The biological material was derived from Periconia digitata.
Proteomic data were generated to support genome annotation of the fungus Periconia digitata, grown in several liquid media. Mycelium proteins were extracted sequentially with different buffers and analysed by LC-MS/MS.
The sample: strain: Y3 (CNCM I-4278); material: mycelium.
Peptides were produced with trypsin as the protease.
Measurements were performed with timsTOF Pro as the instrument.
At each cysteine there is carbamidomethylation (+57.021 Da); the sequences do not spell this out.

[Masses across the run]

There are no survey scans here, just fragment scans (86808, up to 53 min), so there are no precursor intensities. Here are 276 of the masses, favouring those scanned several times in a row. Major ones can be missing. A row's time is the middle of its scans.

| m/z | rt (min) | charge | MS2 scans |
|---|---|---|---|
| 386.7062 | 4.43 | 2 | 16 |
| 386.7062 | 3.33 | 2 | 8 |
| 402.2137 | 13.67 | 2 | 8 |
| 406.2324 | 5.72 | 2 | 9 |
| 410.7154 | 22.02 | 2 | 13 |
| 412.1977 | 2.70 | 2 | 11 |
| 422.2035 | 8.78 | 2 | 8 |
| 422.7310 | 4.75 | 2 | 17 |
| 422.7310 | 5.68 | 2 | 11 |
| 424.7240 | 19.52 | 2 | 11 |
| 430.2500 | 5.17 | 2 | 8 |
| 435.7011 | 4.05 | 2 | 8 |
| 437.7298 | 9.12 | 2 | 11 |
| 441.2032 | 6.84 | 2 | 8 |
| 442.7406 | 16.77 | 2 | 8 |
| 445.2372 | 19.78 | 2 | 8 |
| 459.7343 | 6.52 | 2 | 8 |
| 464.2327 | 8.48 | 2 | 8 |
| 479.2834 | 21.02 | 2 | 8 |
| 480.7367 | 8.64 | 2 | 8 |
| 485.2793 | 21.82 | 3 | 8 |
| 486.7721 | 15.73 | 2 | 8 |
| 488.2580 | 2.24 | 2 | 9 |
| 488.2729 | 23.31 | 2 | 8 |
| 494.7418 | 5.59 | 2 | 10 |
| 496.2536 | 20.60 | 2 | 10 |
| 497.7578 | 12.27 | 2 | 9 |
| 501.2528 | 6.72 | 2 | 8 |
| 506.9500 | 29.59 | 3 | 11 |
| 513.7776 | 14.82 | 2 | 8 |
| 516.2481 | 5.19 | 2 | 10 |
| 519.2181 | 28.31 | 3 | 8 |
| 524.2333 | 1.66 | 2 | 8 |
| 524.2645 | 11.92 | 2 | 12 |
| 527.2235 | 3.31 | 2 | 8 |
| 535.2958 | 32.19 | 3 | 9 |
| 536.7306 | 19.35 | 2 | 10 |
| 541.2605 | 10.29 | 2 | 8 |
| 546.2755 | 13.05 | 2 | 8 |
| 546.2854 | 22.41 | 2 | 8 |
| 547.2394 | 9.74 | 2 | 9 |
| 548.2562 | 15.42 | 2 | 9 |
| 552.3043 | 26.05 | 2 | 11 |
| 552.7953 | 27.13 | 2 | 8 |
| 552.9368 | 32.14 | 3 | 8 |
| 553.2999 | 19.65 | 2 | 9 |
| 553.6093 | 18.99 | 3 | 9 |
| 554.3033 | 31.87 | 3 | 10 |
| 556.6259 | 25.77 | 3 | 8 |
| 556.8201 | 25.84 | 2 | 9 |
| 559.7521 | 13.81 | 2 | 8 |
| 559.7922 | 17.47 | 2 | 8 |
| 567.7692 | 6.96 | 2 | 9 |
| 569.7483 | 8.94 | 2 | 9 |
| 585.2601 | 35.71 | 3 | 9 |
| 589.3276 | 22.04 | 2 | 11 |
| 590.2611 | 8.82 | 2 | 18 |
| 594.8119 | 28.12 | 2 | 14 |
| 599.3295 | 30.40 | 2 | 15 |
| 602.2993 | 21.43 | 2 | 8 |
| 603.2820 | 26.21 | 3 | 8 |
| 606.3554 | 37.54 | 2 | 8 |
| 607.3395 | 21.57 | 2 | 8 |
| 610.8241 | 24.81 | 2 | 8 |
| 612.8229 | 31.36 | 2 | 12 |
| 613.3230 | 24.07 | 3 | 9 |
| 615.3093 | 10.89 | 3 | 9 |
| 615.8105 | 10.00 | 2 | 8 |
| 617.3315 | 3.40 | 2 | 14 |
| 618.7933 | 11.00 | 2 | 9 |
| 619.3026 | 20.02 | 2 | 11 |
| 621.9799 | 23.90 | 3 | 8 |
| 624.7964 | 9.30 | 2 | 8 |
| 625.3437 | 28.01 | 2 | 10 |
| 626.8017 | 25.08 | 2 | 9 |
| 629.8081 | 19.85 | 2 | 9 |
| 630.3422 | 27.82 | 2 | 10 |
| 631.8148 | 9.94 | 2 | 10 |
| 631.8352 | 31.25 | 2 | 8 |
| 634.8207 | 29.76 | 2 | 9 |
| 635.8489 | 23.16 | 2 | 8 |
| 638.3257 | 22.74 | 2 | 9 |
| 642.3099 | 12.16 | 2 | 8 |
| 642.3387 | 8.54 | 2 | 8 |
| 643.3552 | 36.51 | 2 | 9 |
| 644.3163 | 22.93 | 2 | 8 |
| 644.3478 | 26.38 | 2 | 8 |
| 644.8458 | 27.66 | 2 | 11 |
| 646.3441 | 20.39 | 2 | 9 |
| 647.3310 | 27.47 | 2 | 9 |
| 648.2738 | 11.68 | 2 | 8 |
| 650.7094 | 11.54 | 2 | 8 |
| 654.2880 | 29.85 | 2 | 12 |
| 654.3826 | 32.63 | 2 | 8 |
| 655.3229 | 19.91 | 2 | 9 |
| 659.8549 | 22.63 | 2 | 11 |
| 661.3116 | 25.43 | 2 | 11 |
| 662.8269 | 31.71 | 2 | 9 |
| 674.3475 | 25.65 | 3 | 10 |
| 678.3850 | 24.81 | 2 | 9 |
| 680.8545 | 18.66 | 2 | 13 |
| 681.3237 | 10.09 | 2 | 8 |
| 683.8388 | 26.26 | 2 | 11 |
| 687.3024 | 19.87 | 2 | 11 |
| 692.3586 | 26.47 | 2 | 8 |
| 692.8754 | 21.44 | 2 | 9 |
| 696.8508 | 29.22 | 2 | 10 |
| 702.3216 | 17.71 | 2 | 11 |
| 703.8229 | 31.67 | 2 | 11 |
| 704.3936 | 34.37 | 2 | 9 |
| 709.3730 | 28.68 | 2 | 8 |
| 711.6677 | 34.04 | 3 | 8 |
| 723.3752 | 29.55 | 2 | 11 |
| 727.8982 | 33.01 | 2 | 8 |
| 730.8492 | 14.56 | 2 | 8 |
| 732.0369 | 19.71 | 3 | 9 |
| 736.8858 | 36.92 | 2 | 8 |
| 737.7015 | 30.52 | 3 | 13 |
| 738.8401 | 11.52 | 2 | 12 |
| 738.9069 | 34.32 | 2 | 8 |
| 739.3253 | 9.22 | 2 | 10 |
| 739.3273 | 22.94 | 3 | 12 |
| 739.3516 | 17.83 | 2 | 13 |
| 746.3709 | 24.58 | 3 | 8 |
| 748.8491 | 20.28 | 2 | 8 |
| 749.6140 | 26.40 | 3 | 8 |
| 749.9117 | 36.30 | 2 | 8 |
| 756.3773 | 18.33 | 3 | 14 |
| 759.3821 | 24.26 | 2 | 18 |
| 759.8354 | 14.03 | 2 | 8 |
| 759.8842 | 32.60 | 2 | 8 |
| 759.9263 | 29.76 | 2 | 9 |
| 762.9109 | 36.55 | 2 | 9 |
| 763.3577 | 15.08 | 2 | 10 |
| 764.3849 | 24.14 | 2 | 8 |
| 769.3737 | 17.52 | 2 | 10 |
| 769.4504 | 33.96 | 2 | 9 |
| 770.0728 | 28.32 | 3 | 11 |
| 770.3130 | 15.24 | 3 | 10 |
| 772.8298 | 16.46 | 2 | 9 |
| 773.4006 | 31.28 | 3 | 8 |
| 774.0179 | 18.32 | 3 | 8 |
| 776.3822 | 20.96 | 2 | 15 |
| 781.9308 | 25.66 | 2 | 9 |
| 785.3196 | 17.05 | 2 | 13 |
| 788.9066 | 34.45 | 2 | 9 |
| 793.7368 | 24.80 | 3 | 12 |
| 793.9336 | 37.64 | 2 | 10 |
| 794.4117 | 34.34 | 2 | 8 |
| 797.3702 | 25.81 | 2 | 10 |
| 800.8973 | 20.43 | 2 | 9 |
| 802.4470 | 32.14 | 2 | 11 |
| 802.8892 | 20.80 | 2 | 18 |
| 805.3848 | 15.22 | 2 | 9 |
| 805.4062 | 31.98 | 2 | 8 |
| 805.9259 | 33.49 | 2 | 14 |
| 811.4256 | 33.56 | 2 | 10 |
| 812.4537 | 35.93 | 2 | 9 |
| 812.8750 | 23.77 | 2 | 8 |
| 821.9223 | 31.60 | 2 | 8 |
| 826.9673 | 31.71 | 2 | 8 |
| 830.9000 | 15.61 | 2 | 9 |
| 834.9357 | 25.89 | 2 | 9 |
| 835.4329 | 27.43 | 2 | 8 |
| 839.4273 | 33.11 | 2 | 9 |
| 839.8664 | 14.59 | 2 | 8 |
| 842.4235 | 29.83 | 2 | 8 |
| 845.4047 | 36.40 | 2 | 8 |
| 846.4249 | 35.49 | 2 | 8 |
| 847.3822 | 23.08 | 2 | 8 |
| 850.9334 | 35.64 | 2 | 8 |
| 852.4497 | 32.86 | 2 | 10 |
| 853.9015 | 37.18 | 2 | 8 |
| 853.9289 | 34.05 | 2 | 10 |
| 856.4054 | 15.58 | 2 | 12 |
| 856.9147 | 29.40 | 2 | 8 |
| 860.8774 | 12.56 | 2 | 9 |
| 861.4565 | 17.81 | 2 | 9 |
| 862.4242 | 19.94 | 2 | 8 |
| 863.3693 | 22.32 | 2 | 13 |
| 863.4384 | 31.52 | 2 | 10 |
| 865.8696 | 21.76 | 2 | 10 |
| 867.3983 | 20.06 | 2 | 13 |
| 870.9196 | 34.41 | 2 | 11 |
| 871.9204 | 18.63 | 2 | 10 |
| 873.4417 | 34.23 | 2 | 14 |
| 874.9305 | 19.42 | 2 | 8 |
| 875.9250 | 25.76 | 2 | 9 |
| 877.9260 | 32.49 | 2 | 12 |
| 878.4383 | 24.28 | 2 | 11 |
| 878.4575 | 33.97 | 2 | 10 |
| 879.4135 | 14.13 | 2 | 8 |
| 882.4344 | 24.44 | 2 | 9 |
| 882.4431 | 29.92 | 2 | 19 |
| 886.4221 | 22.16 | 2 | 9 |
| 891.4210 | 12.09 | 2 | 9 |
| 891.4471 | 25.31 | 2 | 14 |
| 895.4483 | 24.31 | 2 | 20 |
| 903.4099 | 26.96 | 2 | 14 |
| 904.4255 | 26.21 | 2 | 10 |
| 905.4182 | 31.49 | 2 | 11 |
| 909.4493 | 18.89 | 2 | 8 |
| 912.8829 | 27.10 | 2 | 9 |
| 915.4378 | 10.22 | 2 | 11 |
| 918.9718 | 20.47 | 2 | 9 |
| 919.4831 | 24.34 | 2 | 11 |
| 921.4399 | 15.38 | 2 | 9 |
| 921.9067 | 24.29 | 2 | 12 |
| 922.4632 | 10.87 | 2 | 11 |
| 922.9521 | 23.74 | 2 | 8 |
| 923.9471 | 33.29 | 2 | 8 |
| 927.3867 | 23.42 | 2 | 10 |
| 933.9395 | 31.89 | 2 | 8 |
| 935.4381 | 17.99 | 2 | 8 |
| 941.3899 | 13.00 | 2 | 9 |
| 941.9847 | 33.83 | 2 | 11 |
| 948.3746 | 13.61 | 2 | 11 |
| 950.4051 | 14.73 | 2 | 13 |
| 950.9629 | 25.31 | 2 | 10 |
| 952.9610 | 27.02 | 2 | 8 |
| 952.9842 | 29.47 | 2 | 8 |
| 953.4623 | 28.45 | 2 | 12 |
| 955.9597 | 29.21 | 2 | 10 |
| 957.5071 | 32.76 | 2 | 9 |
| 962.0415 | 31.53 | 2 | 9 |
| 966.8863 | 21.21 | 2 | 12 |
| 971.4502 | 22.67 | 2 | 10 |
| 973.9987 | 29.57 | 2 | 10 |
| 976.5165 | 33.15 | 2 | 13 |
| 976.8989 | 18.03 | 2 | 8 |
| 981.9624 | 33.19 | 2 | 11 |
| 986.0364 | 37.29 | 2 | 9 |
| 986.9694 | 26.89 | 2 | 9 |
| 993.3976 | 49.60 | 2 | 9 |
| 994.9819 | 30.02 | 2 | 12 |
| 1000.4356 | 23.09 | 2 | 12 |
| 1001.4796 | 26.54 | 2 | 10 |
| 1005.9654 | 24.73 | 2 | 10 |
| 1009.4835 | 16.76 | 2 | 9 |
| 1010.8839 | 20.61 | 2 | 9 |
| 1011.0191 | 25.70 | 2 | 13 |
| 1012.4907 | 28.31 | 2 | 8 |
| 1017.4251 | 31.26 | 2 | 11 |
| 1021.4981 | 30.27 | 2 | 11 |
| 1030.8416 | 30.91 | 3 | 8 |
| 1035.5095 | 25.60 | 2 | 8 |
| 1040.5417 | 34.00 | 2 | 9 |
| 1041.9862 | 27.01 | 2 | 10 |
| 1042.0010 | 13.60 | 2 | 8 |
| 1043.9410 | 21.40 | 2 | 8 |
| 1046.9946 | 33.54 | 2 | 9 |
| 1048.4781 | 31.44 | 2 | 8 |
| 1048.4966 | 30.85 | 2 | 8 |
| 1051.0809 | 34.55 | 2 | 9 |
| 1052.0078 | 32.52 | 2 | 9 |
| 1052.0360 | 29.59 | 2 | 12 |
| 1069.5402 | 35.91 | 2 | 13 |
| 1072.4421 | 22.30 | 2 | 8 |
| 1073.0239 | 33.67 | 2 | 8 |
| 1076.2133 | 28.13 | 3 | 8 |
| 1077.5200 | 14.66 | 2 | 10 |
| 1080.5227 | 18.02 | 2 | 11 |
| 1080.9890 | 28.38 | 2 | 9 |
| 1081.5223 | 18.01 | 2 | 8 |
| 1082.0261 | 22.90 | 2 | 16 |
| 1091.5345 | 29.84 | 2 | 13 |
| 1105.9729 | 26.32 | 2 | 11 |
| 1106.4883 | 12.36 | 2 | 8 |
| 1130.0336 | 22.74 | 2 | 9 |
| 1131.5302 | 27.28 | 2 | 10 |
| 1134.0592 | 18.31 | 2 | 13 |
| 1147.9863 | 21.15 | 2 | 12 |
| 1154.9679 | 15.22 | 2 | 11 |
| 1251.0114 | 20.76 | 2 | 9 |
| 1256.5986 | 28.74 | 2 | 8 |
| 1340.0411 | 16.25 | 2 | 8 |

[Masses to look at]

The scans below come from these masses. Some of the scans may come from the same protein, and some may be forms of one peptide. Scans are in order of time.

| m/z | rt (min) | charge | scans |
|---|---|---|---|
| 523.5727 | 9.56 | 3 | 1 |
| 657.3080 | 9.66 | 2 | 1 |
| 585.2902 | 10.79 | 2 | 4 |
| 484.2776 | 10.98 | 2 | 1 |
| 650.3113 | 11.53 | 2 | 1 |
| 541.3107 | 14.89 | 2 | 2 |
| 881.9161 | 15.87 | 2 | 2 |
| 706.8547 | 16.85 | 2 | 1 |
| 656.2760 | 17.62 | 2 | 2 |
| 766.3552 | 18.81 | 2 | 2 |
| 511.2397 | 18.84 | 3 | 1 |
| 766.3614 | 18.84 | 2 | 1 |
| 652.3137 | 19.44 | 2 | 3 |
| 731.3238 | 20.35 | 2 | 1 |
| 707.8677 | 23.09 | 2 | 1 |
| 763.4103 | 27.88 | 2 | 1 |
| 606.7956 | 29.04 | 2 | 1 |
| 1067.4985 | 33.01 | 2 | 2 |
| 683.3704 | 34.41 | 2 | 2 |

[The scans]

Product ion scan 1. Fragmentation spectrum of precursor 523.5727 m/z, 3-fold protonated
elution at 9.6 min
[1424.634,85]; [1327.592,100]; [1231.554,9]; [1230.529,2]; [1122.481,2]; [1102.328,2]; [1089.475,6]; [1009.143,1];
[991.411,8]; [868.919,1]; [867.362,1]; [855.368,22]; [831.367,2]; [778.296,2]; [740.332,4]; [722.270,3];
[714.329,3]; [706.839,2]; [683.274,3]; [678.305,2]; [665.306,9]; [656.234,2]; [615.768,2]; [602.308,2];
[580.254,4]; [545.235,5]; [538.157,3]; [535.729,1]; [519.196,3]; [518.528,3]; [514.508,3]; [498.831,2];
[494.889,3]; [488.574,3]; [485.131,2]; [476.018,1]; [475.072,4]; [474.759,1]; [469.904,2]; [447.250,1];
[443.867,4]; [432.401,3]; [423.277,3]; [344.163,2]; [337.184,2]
ID: SGPPAAPHDSGYQER [highly likely]
Source protein: Uncharacterized protein (PDIGIT_LOCUS10346, A0A9W4XX79)
Peaks accounted for:
y12 1327.592
y13 1424.634
y8 991.411
y10^2 580.254
int(PPAA) 337.184
y11^2 615.768
y11 1230.529
y9-H2O^2 535.729

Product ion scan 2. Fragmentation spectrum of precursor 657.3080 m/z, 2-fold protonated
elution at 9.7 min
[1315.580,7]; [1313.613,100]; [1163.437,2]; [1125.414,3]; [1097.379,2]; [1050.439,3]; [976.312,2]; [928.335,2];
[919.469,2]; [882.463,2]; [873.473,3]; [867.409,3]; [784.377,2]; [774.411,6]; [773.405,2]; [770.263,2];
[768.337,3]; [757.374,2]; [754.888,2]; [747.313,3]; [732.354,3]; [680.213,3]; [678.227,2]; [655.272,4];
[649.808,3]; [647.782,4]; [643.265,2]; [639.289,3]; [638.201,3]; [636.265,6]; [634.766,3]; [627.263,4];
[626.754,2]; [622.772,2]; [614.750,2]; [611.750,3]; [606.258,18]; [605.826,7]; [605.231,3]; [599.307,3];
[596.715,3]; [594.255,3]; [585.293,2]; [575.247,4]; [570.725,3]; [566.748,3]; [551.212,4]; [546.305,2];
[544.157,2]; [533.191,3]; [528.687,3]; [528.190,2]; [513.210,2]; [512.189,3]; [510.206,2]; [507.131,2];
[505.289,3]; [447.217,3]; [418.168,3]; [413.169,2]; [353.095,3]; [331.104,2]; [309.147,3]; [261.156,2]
ID: SGCHVNIVGENK [about even]
Source protein: K Homology domain-containing protein (PDIGIT_LOCUS1643, A0A9W4U5N1), if the peptide is right
Peaks accounted for:
precursor 1313.613
b6 655.272
b11-H2O^2 575.247
a6 627.263
y4 447.217
b8 867.409
b7 768.337
y2 261.156
y7 773.405
y10^2 585.293

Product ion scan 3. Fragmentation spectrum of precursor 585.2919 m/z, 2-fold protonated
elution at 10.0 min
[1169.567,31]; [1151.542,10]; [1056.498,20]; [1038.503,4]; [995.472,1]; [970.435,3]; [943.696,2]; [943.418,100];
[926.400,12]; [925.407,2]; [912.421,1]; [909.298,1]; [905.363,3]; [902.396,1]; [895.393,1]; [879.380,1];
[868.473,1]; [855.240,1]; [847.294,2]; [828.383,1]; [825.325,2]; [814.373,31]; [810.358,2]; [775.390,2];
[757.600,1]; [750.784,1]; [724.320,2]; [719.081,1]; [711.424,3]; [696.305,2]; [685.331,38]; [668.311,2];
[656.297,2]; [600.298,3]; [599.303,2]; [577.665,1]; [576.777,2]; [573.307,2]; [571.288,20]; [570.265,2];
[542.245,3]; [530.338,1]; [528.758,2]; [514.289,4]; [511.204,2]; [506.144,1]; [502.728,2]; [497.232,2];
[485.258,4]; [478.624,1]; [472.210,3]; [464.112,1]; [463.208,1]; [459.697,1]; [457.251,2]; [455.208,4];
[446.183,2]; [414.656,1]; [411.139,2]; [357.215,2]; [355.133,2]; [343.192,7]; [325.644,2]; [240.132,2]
ID: IIEENGGNPAR [almost certain]
Source protein: K Homology domain-containing protein (PDIGIT_LOCUS1643, A0A9W4U5N1)
Peaks accounted for:
y9 943.418
y7 685.331
y8 814.373
y6 571.288
y10 1056.498
y9-NH3 926.400
b4 485.258
y10-H2O 1038.503
y9^2 472.210
y10^2 528.758
y4 457.251
y9-H2O 925.407
y7-NH3 668.311
precursor-NH3^2 576.777
b8-NH3 810.358
b7-NH3 696.305
b5 599.303
b10 995.472
y9-H2O^2 463.208

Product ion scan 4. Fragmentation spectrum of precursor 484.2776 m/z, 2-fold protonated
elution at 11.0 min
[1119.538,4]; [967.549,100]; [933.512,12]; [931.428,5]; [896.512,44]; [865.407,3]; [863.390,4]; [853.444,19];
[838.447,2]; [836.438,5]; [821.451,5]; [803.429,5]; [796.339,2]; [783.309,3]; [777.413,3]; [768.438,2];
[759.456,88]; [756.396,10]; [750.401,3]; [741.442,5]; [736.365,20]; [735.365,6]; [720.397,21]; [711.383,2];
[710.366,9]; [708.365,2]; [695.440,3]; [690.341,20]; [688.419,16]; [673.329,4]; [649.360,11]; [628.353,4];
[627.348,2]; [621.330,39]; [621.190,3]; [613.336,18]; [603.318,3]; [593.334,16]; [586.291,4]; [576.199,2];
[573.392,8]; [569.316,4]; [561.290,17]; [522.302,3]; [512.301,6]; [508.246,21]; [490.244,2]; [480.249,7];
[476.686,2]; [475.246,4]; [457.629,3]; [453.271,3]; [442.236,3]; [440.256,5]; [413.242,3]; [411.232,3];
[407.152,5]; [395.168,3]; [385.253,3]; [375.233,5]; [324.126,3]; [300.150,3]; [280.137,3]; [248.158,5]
ID: AHADLIVTK [almost certain]
Source protein: Srp40 C-terminal domain-containing protein (PDIGIT_LOCUS3818, A0A9W4U6Q0)
Peaks accounted for:
precursor 967.549
y7 759.456
y8 896.512
b6 621.330
b7 720.397
b5 508.246
a6 593.334
y6 688.419
y5 573.392
a5 480.249
b8-H2O 803.429
y7-H2O 741.442
y2 248.158
b8 821.451
b3 280.137
int(ADL) 300.150
b6-H2O 603.318
b4 395.168
int(HAD) 324.126

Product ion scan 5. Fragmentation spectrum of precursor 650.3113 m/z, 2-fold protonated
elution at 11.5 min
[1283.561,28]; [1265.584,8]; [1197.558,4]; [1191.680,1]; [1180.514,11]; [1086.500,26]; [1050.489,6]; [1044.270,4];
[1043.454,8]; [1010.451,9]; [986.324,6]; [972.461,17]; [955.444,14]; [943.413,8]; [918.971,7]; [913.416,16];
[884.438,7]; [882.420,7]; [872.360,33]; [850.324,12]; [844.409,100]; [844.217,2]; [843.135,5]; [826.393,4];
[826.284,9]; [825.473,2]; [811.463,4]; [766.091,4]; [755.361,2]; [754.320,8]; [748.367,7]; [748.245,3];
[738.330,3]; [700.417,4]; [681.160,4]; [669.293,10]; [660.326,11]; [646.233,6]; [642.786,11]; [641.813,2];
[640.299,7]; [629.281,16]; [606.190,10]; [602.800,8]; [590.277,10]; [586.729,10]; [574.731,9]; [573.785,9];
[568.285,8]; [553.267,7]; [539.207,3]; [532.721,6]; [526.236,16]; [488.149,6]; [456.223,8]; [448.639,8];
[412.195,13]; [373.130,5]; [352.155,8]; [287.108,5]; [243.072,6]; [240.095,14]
ID: NVNQPSGADIER [highly likely]
Source protein: K Homology domain-containing protein (PDIGIT_LOCUS1643, A0A9W4U5N1)
Peaks accounted for:
y8 844.409
y10 1086.500
y9 972.461
y9-NH3 955.444
y6 660.326
b6 640.299
b5 553.267
y8-H2O 826.393

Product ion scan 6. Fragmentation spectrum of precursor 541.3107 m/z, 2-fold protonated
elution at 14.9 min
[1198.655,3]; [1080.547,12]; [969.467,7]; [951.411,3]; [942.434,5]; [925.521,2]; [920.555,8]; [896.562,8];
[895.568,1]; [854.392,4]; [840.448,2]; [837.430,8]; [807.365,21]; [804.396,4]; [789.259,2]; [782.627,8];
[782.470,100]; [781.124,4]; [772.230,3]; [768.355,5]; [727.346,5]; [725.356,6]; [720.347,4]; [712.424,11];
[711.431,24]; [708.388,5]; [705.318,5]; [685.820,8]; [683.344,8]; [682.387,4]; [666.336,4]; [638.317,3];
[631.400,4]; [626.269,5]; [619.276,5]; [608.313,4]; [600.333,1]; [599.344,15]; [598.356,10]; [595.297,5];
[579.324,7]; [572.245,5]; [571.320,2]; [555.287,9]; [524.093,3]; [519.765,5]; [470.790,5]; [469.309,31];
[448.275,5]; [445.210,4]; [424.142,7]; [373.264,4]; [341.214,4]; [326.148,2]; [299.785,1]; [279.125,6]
ID: DAIAIEPPKK [almost certain]
Source protein: Uncharacterized protein (PDIGIT_LOCUS10346, A0A9W4XX79)
Peaks accounted for:
y7 782.470
y4 469.309
y6 711.431
y5 598.356
b6-H2O 595.297
y8^2 448.275
y8 895.568

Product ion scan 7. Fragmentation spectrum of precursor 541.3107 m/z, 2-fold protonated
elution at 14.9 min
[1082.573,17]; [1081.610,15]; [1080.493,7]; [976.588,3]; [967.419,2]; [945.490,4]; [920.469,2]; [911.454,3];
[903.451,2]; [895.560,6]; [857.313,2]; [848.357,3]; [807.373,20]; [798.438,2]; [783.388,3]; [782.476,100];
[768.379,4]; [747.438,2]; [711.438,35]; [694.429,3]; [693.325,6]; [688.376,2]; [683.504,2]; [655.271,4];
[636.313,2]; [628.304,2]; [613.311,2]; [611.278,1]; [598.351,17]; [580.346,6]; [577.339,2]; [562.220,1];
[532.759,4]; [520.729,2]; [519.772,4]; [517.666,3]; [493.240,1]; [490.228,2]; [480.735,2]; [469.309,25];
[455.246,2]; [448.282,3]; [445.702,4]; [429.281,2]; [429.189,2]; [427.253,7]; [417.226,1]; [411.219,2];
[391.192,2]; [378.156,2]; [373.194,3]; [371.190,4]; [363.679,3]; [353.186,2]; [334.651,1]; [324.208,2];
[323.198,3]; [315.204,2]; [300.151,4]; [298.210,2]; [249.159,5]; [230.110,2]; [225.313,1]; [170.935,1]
The same precursor as scan 6 and at about the same time. The peaks in common include scan 6's y4, y5, y6, y7, y8 and y8^2.
ID: DAIAIEPPKK [almost certain]
Source protein: Uncharacterized protein (PDIGIT_LOCUS10346, A0A9W4XX79)
Peaks accounted for:
y7 782.476
y6 711.438
y4 469.309
y5 598.351
int(IAIE) 427.253
y8 895.560
y5-H2O 580.346
b3 300.151
b4 371.190
y8^2 448.282
b4-H2O 353.186
int(AIEP) 411.219
b6 613.311
int(IAI) 298.210

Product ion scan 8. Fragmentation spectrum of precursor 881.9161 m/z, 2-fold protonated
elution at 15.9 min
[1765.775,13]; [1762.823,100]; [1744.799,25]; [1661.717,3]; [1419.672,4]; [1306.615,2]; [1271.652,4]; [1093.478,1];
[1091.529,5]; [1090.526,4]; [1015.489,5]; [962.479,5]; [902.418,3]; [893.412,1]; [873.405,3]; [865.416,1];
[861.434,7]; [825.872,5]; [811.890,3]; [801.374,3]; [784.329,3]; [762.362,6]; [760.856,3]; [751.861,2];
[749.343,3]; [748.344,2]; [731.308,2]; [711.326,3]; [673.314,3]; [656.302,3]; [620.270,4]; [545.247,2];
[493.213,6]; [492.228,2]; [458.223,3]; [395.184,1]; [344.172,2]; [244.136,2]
ID: LETNSQQTLQQGMER [almost certain]
Source protein: Uncharacterized protein (PDIGIT_LOCUS10346, A0A9W4XX79)
Peaks accounted for:
precursor 1762.823
y7 861.434
b9 1015.489
y8 962.479
y9+i 1091.529
y5 620.270
y9 1090.526
y12 1419.672
b6 673.314
b8 902.418
precursor-NH3^2 873.405
y13^2 760.856
b4 458.223
b7 801.374
y6 748.344
b5 545.247
y6-NH3 731.308
y13-H2O^2 751.861
y4 492.228

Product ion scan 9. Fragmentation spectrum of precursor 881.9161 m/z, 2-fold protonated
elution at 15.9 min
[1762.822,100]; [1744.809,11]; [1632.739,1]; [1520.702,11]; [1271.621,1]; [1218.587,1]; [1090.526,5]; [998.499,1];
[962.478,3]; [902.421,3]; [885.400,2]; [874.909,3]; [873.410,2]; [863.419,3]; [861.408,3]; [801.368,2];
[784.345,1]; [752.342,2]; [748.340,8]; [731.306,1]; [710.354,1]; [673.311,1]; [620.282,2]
Same precursor as scan 8 and at about the same time. Recurring here: that scan's b6, b7, b8, y5, y6, y8 and y9.
ID: LETNSQQTLQQGMER [almost certain]
Source protein: Uncharacterized protein (PDIGIT_LOCUS10346, A0A9W4XX79)
Peaks accounted for:
y13 1520.702
y6 748.340
y9 1090.526
y8 962.478
b8 902.421
b7 801.368
y5 620.282
precursor-NH3^2 873.410
y13-NH3^2 752.342
b8-NH3 885.400
b11 1271.621
b6 673.311
y6-NH3 731.306
y10 1218.587
y14-NH3 1632.739
b7-NH3 784.345

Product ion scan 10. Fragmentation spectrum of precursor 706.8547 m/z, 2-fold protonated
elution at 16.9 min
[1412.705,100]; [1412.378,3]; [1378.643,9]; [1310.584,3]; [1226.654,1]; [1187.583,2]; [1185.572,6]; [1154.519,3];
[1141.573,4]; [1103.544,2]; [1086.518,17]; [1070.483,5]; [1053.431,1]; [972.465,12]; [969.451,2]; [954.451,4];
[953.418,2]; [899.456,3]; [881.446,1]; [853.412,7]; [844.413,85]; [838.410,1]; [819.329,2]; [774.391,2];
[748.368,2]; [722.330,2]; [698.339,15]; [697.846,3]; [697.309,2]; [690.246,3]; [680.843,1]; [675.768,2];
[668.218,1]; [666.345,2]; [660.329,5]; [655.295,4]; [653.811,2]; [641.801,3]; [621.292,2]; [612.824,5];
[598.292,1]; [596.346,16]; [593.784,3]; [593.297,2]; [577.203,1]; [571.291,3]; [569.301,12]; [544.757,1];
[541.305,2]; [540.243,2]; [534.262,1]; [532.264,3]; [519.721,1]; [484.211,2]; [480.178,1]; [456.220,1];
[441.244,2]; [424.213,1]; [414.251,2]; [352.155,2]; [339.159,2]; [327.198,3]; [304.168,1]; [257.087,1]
Relative to scan 5, this peptide measures about 113.09 Da heavier. Shared peaks include that scan's y6, y8, y9 and y10. Moved by the same mass: that scan's b5 to 666.345 (b6 here).
ID: INVNQPSGADIER [almost certain]
Source protein: K Homology domain-containing protein (PDIGIT_LOCUS1643, A0A9W4U5N1)
Peaks accounted for:
precursor 1412.705
y8 844.413
y10 1086.518
precursor-NH3^2 698.339
y9 972.465
b5 569.301
y11 1185.572
y6 660.329
y9-H2O 954.451
y4 532.264
b3 327.198
y12-NH3^2 641.801
precursor-H2O^2 697.846
b6 666.345
a5 541.305
b4 441.244
y11^2 593.297
int(NVNQ) 456.220
b9 881.446
b4-NH3 424.213

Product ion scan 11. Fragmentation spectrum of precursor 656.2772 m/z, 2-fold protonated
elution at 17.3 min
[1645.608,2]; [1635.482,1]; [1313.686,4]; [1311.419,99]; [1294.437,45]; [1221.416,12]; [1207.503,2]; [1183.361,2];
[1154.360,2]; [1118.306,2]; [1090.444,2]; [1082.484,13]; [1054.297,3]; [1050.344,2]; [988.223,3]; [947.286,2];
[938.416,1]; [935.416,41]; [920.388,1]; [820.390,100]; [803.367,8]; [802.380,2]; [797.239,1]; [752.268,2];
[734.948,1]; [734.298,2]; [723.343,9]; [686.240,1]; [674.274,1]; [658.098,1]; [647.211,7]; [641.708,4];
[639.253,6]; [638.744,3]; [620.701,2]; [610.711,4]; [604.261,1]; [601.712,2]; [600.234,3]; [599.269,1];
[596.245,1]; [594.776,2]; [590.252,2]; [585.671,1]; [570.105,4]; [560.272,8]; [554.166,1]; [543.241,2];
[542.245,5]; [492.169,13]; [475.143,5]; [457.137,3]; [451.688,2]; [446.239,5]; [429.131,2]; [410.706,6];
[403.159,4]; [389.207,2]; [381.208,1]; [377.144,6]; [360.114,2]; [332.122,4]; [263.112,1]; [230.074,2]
ID: DNFDPYNGGGAGK [almost certain]
Source protein: K Homology domain-containing protein (PDIGIT_LOCUS1643, A0A9W4U5N1)
Peaks accounted for:
y9 820.390
y10 935.416
b4 492.169
y11 1082.484
y8 723.343
y9-NH3 803.367
y7 560.272
y9^2 410.706
b3 377.144
y6 446.239
b4-NH3 475.143
y5 389.207
y7-NH3 543.241
b2 230.074
y12-NH3^2 590.252
b11-H2O 1090.444
b3-NH3 360.114

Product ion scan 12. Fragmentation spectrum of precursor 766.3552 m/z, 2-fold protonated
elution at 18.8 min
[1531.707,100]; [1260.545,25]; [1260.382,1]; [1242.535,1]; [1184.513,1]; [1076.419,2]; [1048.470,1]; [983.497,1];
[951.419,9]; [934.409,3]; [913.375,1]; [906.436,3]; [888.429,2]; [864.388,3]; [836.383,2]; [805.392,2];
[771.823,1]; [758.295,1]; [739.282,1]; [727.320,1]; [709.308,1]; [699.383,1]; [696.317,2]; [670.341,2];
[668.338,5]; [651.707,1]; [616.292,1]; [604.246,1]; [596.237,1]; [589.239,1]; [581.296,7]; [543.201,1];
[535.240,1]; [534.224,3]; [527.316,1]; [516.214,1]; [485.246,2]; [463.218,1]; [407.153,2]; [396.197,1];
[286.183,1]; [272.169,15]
ID: ALYDYTHSPPDPR [almost certain]
Source protein: Uncharacterized protein (PDIGIT_LOCUS10346, A0A9W4XX79)
Peaks accounted for:
precursor 1531.707
b11 1260.545
y2 272.169
b8 951.419
y5 581.296
y6 668.338
y8 906.436
b7 864.388
y7 805.392
y8-H2O 888.429
b6 727.320
b11-H2O 1242.535
b4 463.218
y10 1184.513
b6-H2O 709.308
b9 1048.470

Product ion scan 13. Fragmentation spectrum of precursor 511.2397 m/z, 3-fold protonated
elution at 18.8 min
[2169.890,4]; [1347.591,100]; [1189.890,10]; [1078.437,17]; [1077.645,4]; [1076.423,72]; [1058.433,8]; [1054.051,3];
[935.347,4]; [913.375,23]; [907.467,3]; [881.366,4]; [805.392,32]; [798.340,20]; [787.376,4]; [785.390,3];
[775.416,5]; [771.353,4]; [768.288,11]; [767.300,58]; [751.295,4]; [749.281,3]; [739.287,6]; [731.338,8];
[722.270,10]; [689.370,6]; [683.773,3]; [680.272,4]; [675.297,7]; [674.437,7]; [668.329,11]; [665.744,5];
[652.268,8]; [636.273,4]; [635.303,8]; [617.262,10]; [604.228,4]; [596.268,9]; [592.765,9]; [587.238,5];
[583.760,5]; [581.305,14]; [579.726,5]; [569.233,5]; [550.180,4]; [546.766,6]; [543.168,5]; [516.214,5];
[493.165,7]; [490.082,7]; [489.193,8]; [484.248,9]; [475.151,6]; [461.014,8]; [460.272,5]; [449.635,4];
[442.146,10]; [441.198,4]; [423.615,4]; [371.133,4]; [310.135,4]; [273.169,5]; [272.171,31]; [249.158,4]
The same neutral mass as scan 12, in a different charge state and at about the same time. Recurring here: scan 12's y2, y5, y6 and y7.
ID: ALYDYTHSPPDPR [almost certain]
Source protein: Uncharacterized protein (PDIGIT_LOCUS10346, A0A9W4XX79)
Peaks accounted for:
y11 1347.591
y7 805.392
y2 272.171
y5 581.305
y6 668.329
y10^2 592.765
y4 484.248
y10-H2O^2 583.760
y7-H2O 787.376

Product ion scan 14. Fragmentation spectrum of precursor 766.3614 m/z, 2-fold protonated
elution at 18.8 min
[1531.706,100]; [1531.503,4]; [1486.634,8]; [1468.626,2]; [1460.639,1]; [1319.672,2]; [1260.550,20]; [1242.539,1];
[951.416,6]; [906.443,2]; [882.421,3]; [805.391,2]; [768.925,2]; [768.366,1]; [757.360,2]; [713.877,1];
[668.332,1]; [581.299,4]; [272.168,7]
The same neutral mass as scan 13, at another charge and at about the same time. Recurring here: scan 13's y2, y5, y6 and y7.
ID: ALYDYTHSPPDPR [highly likely]
Source protein: Uncharacterized protein (PDIGIT_LOCUS10346, A0A9W4XX79)
Peaks accounted for:
precursor 1531.706
b11 1260.550
y2 272.168
b8 951.416
y5 581.299
precursor-H2O^2 757.360
y8 906.443
y7 805.391
y6 668.332
b11-H2O 1242.539

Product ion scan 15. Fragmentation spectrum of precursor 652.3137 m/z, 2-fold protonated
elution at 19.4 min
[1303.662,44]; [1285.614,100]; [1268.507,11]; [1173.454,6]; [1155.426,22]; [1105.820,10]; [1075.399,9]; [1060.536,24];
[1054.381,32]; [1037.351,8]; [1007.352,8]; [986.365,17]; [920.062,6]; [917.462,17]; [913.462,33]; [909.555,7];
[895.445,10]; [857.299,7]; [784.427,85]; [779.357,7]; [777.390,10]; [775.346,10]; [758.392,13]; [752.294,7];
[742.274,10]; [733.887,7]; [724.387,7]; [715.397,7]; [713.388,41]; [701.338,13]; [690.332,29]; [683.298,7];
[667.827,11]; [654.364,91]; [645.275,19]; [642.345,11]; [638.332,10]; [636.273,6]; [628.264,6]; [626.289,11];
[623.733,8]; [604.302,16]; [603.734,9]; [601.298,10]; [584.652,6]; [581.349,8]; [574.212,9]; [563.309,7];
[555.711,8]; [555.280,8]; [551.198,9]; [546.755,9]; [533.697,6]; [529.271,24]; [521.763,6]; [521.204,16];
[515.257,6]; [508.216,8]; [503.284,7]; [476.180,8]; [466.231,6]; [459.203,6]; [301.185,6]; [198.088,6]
ID: no confident match

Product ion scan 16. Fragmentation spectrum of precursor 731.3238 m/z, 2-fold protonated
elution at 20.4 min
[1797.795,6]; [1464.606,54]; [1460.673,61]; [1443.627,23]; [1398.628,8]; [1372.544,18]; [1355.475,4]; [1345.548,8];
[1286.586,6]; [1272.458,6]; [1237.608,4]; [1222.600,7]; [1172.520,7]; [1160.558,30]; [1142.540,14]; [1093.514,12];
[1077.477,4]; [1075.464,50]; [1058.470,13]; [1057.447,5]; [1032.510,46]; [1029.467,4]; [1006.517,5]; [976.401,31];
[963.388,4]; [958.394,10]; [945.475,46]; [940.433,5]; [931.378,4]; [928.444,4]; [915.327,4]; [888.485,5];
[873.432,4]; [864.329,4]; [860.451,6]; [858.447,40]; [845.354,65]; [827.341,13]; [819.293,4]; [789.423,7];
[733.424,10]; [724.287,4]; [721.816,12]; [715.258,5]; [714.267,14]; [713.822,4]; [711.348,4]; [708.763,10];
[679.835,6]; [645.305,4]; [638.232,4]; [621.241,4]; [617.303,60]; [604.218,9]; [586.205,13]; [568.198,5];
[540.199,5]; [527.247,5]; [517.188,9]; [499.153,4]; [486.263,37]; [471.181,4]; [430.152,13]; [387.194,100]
ID: DGEQSSQIMVPDR [almost certain]
Source protein: K Homology domain-containing protein (PDIGIT_LOCUS1643, A0A9W4U5N1)
Peaks accounted for:
y3 387.194
b8 845.354
y5 617.303
b10 1075.464
y8 945.475
y9 1032.510
y7 858.447
y4 486.263
b9 976.401
y10 1160.558
y10-H2O 1142.540
b7-H2O 714.267
b4 430.152
b6-H2O 586.205
b8-H2O 827.341
b9-H2O 958.394
b5 517.188
b6 604.218
b11 1172.520
b7-NH3 715.258
b10-H2O 1057.447
y8-NH3 928.444
y11^2 645.305

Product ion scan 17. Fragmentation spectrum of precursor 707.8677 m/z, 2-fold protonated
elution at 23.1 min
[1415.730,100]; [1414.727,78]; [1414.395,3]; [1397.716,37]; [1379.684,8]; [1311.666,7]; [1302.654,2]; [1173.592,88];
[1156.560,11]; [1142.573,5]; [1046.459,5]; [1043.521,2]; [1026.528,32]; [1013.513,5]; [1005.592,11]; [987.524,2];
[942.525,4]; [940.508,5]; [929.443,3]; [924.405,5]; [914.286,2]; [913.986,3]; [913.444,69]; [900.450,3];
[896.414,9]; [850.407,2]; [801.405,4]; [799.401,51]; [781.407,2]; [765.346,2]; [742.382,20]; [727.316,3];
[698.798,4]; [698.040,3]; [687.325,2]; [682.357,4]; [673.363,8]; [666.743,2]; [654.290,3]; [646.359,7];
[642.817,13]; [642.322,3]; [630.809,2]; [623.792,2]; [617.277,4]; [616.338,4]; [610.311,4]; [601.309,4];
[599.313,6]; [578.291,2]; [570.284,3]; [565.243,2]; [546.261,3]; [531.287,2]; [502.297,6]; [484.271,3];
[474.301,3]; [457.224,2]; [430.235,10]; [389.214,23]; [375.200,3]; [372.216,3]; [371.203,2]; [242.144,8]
ID: IQFINGPNTGPTR [almost certain]
Source protein: K Homology domain-containing protein (PDIGIT_LOCUS1643, A0A9W4U5N1)
Peaks accounted for:
precursor+i 1415.730
y11 1173.592
precursor 1414.727
y9 913.444
y8 799.401
y10 1026.528
b3 389.214
y7 742.382
y12-NH3^2 642.817
y11-NH3 1156.560
y4 430.235
y9-NH3 896.414
b6 673.363
b2 242.144
b4 502.297
b5-NH3 599.313
b5 616.338
int(FIN) 375.200
a4 474.301
y12-H2O^2 642.322
y11-H2O^2 578.291
y5 531.287
b3-H2O 371.203
y9^2 457.224

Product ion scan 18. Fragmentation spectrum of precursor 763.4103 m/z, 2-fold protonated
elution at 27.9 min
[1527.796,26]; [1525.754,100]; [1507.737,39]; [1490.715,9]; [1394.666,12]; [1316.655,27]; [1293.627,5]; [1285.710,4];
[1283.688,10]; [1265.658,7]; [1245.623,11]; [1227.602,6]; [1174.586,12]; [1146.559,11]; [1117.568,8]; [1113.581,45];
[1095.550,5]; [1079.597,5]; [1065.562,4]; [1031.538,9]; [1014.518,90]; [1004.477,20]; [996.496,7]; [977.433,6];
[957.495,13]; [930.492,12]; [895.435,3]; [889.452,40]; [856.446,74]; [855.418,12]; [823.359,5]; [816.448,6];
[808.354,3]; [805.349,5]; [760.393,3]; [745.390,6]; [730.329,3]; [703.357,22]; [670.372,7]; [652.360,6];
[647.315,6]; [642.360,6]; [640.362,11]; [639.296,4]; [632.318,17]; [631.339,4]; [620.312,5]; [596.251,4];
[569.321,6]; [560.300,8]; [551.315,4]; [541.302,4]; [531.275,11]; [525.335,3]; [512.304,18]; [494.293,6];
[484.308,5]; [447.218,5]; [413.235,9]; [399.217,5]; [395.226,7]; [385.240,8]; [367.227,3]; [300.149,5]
ID: EIGLVGTPQAINDAK [almost certain]
Source protein: K Homology domain-containing protein (PDIGIT_LOCUS1643, A0A9W4U5N1)
Peaks accounted for:
y10 1014.518
y8 856.446
y11 1113.581
b5 512.304
y9 957.495
y13 1283.688
b4 413.235
y5 560.300
a4 385.240
b7 670.372
y10-H2O 996.496
b4-H2O 395.226
y13-H2O 1265.658
b7-H2O 652.360
b6 569.321
b5-H2O 494.293
a5 484.308
b3 300.149
b11 1079.597
y4 447.218
b6-H2O 551.315
y6 631.339

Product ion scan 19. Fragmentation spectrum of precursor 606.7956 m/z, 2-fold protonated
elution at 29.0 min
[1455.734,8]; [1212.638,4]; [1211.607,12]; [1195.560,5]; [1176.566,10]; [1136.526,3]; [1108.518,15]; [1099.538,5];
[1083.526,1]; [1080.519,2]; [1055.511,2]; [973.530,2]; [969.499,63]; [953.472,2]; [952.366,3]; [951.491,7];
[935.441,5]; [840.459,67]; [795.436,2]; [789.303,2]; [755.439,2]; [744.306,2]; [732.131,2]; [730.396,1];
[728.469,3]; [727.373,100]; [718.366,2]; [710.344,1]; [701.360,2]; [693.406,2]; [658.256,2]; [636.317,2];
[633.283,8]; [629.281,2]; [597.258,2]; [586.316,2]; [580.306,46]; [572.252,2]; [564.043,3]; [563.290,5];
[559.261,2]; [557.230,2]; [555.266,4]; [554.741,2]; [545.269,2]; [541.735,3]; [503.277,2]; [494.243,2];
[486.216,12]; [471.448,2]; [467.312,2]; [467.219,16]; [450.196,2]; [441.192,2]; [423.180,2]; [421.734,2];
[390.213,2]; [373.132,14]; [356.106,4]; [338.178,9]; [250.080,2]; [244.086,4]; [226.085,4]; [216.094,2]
ID: NEELFIEYR [almost certain]
Source protein: Uncharacterized protein (PDIGIT_LOCUS10346, A0A9W4XX79)
Peaks accounted for:
y5 727.373
y6 840.459
y7 969.499
y4 580.306
y3 467.219
b3 373.132
b4 486.216
y2 338.178
b5 633.283
y7-H2O 951.491
b3-NH3 356.106
y8-H2O 1080.519
a2 216.094
y3-NH3 450.196
y5-NH3 710.344

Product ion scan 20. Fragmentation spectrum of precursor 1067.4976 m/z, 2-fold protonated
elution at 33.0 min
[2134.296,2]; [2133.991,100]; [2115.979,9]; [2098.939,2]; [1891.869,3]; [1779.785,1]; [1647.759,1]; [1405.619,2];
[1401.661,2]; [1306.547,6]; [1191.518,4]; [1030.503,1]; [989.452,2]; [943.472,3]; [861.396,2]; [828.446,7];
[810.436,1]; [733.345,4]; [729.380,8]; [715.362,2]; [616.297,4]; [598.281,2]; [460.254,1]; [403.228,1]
ID: ELIMEIVDSDQQGTDGGQAK [almost certain]
Source protein: K Homology domain-containing protein (PDIGIT_LOCUS1643, A0A9W4U5N1)
Peaks accounted for:
precursor 2133.991
b6 729.380
b7 828.446
y13 1306.547
y8 733.345
b5 616.297
y12 1191.518
y18 1891.869
b8 943.472
y14 1405.619
b12 1401.661
y9 861.396
y10 989.452
b5-H2O 598.281
y4 403.228
y5 460.254
b9 1030.503
y16 1647.759
b7-H2O 810.436

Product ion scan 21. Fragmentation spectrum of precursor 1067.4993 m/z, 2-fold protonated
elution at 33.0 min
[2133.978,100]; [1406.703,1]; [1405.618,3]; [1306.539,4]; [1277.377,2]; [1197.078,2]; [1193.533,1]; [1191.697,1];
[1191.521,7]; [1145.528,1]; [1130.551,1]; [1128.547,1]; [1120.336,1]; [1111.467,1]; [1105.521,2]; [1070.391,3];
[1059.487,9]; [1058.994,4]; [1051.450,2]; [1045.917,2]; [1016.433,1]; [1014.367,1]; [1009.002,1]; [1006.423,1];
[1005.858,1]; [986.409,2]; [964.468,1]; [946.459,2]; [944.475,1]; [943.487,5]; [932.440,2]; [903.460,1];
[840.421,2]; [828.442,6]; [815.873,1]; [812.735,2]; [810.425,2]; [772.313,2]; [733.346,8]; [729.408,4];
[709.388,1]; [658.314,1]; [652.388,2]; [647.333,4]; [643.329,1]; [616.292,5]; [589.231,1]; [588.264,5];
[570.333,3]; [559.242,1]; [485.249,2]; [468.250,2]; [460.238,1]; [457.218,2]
Same precursor as scan 20 and at about the same time. Recurring here: scan 20's b5, b7, b8, y8, y12, y13 and y14.
ID: ELIMEIVDSDQQGTDGGQAK [highly likely]
Source protein: K Homology domain-containing protein (PDIGIT_LOCUS1643, A0A9W4U5N1)
Peaks accounted for:
precursor 2133.978
precursor-NH3^2+i 1059.487
y8 733.346
y12 1191.521
b7 828.442
b5 616.292
b8 943.487
precursor-NH3^2 1058.994
y13 1306.539
y14 1405.618
b7-H2O 810.425
y16-NH3^2 815.873
y7-H2O 658.314
b10 1145.528

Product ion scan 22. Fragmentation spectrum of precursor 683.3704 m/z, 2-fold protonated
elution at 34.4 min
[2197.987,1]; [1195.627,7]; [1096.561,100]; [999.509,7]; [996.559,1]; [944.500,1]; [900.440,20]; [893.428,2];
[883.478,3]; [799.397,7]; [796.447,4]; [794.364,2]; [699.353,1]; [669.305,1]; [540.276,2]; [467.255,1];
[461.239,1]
ID: GLVPVTYFEGVGK [highly likely]
Source protein: Uncharacterized protein (PDIGIT_LOCUS10346, A0A9W4XX79)
Peaks accounted for:
y10 1096.561
y8 900.440
y11 1195.627
y9 999.509
y7 799.397
y10-NH3^2 540.276
int(PVTY) 461.239

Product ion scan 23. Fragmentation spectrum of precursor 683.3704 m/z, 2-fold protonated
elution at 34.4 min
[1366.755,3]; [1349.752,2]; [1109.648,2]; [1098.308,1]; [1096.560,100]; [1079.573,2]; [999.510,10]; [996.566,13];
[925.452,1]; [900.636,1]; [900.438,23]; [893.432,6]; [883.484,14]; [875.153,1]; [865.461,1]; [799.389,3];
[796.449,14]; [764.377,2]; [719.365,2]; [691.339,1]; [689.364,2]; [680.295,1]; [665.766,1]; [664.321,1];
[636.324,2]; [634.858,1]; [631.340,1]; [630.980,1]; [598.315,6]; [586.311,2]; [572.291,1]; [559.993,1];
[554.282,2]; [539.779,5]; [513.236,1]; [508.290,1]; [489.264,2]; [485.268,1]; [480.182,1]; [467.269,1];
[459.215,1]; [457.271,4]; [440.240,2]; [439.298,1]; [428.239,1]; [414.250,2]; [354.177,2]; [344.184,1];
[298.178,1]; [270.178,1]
The same precursor as scan 22 and at about the same time. Shared peaks include that scan's y7, y8, y9 and y10.
ID: GLVPVTYFEGVGK [almost certain]
Source protein: Uncharacterized protein (PDIGIT_LOCUS10346, A0A9W4XX79)
Peaks accounted for:
y10 1096.560
y8 900.438
y9 999.510
y11^2 598.315
y10-H2O^2 539.779
y7 799.389
y6 636.324
y5 489.264
b3 270.178

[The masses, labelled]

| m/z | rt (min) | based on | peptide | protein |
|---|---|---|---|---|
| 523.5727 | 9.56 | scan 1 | SGPPAAPHDSGYQER | Uncharacterized protein (A0A9W4XX79) |
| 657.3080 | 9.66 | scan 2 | SGCHVNIVGENK (only a guess) | K Homology domain-containing protein (A0A9W4U5N1), if the peptide is right |
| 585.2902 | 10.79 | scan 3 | IIEENGGNPAR | K Homology domain-containing protein (A0A9W4U5N1) |
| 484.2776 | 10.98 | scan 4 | AHADLIVTK | Srp40 C-terminal domain-containing protein (A0A9W4U6Q0) |
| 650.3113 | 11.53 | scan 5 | NVNQPSGADIER | K Homology domain-containing protein (A0A9W4U5N1) |
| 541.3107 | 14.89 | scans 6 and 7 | DAIAIEPPKK | Uncharacterized protein (A0A9W4XX79) |
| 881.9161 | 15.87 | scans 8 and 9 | LETNSQQTLQQGMER | Uncharacterized protein (A0A9W4XX79) |
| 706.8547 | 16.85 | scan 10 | INVNQPSGADIER | K Homology domain-containing protein (A0A9W4U5N1) |
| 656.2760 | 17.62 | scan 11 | DNFDPYNGGGAGK | K Homology domain-containing protein (A0A9W4U5N1) |
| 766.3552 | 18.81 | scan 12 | ALYDYTHSPPDPR | Uncharacterized protein (A0A9W4XX79) |
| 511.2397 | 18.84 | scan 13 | ALYDYTHSPPDPR | Uncharacterized protein (A0A9W4XX79) |
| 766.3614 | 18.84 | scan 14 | ALYDYTHSPPDPR | Uncharacterized protein (A0A9W4XX79) |
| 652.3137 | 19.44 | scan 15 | no label | - |
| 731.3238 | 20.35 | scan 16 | DGEQSSQIMVPDR | K Homology domain-containing protein (A0A9W4U5N1) |
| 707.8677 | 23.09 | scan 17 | IQFINGPNTGPTR | K Homology domain-containing protein (A0A9W4U5N1) |
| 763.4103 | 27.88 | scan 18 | EIGLVGTPQAINDAK | K Homology domain-containing protein (A0A9W4U5N1) |
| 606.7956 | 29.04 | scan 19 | NEELFIEYR | Uncharacterized protein (A0A9W4XX79) |
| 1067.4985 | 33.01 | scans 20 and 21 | ELIMEIVDSDQQGTDGGQAK | K Homology domain-containing protein (A0A9W4U5N1) |
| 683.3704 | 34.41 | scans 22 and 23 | GLVPVTYFEGVGK | Uncharacterized protein (A0A9W4XX79) |

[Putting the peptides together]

- Scans 1, 6, 7, 8, 9, 12, 13, 14, 19, 22 and 23: 6 peptides of Uncharacterized protein (PDIGIT_LOCUS10346, A0A9W4XX79). These scans cover residues 25-34, 38-50, 83-95, 106-120, 277-291 and 596-604 of its 638 residues.
- Scans 3, 5, 10, 11, 16, 17, 18, 20 and 21: 8 peptides of K Homology domain-containing protein (PDIGIT_LOCUS1643, A0A9W4U5N1). These scans cover residues 215-227, 248-258, 279-291, 344-363, 372-384 and 418-445 of its 545 residues. Scan 2 may belong here too.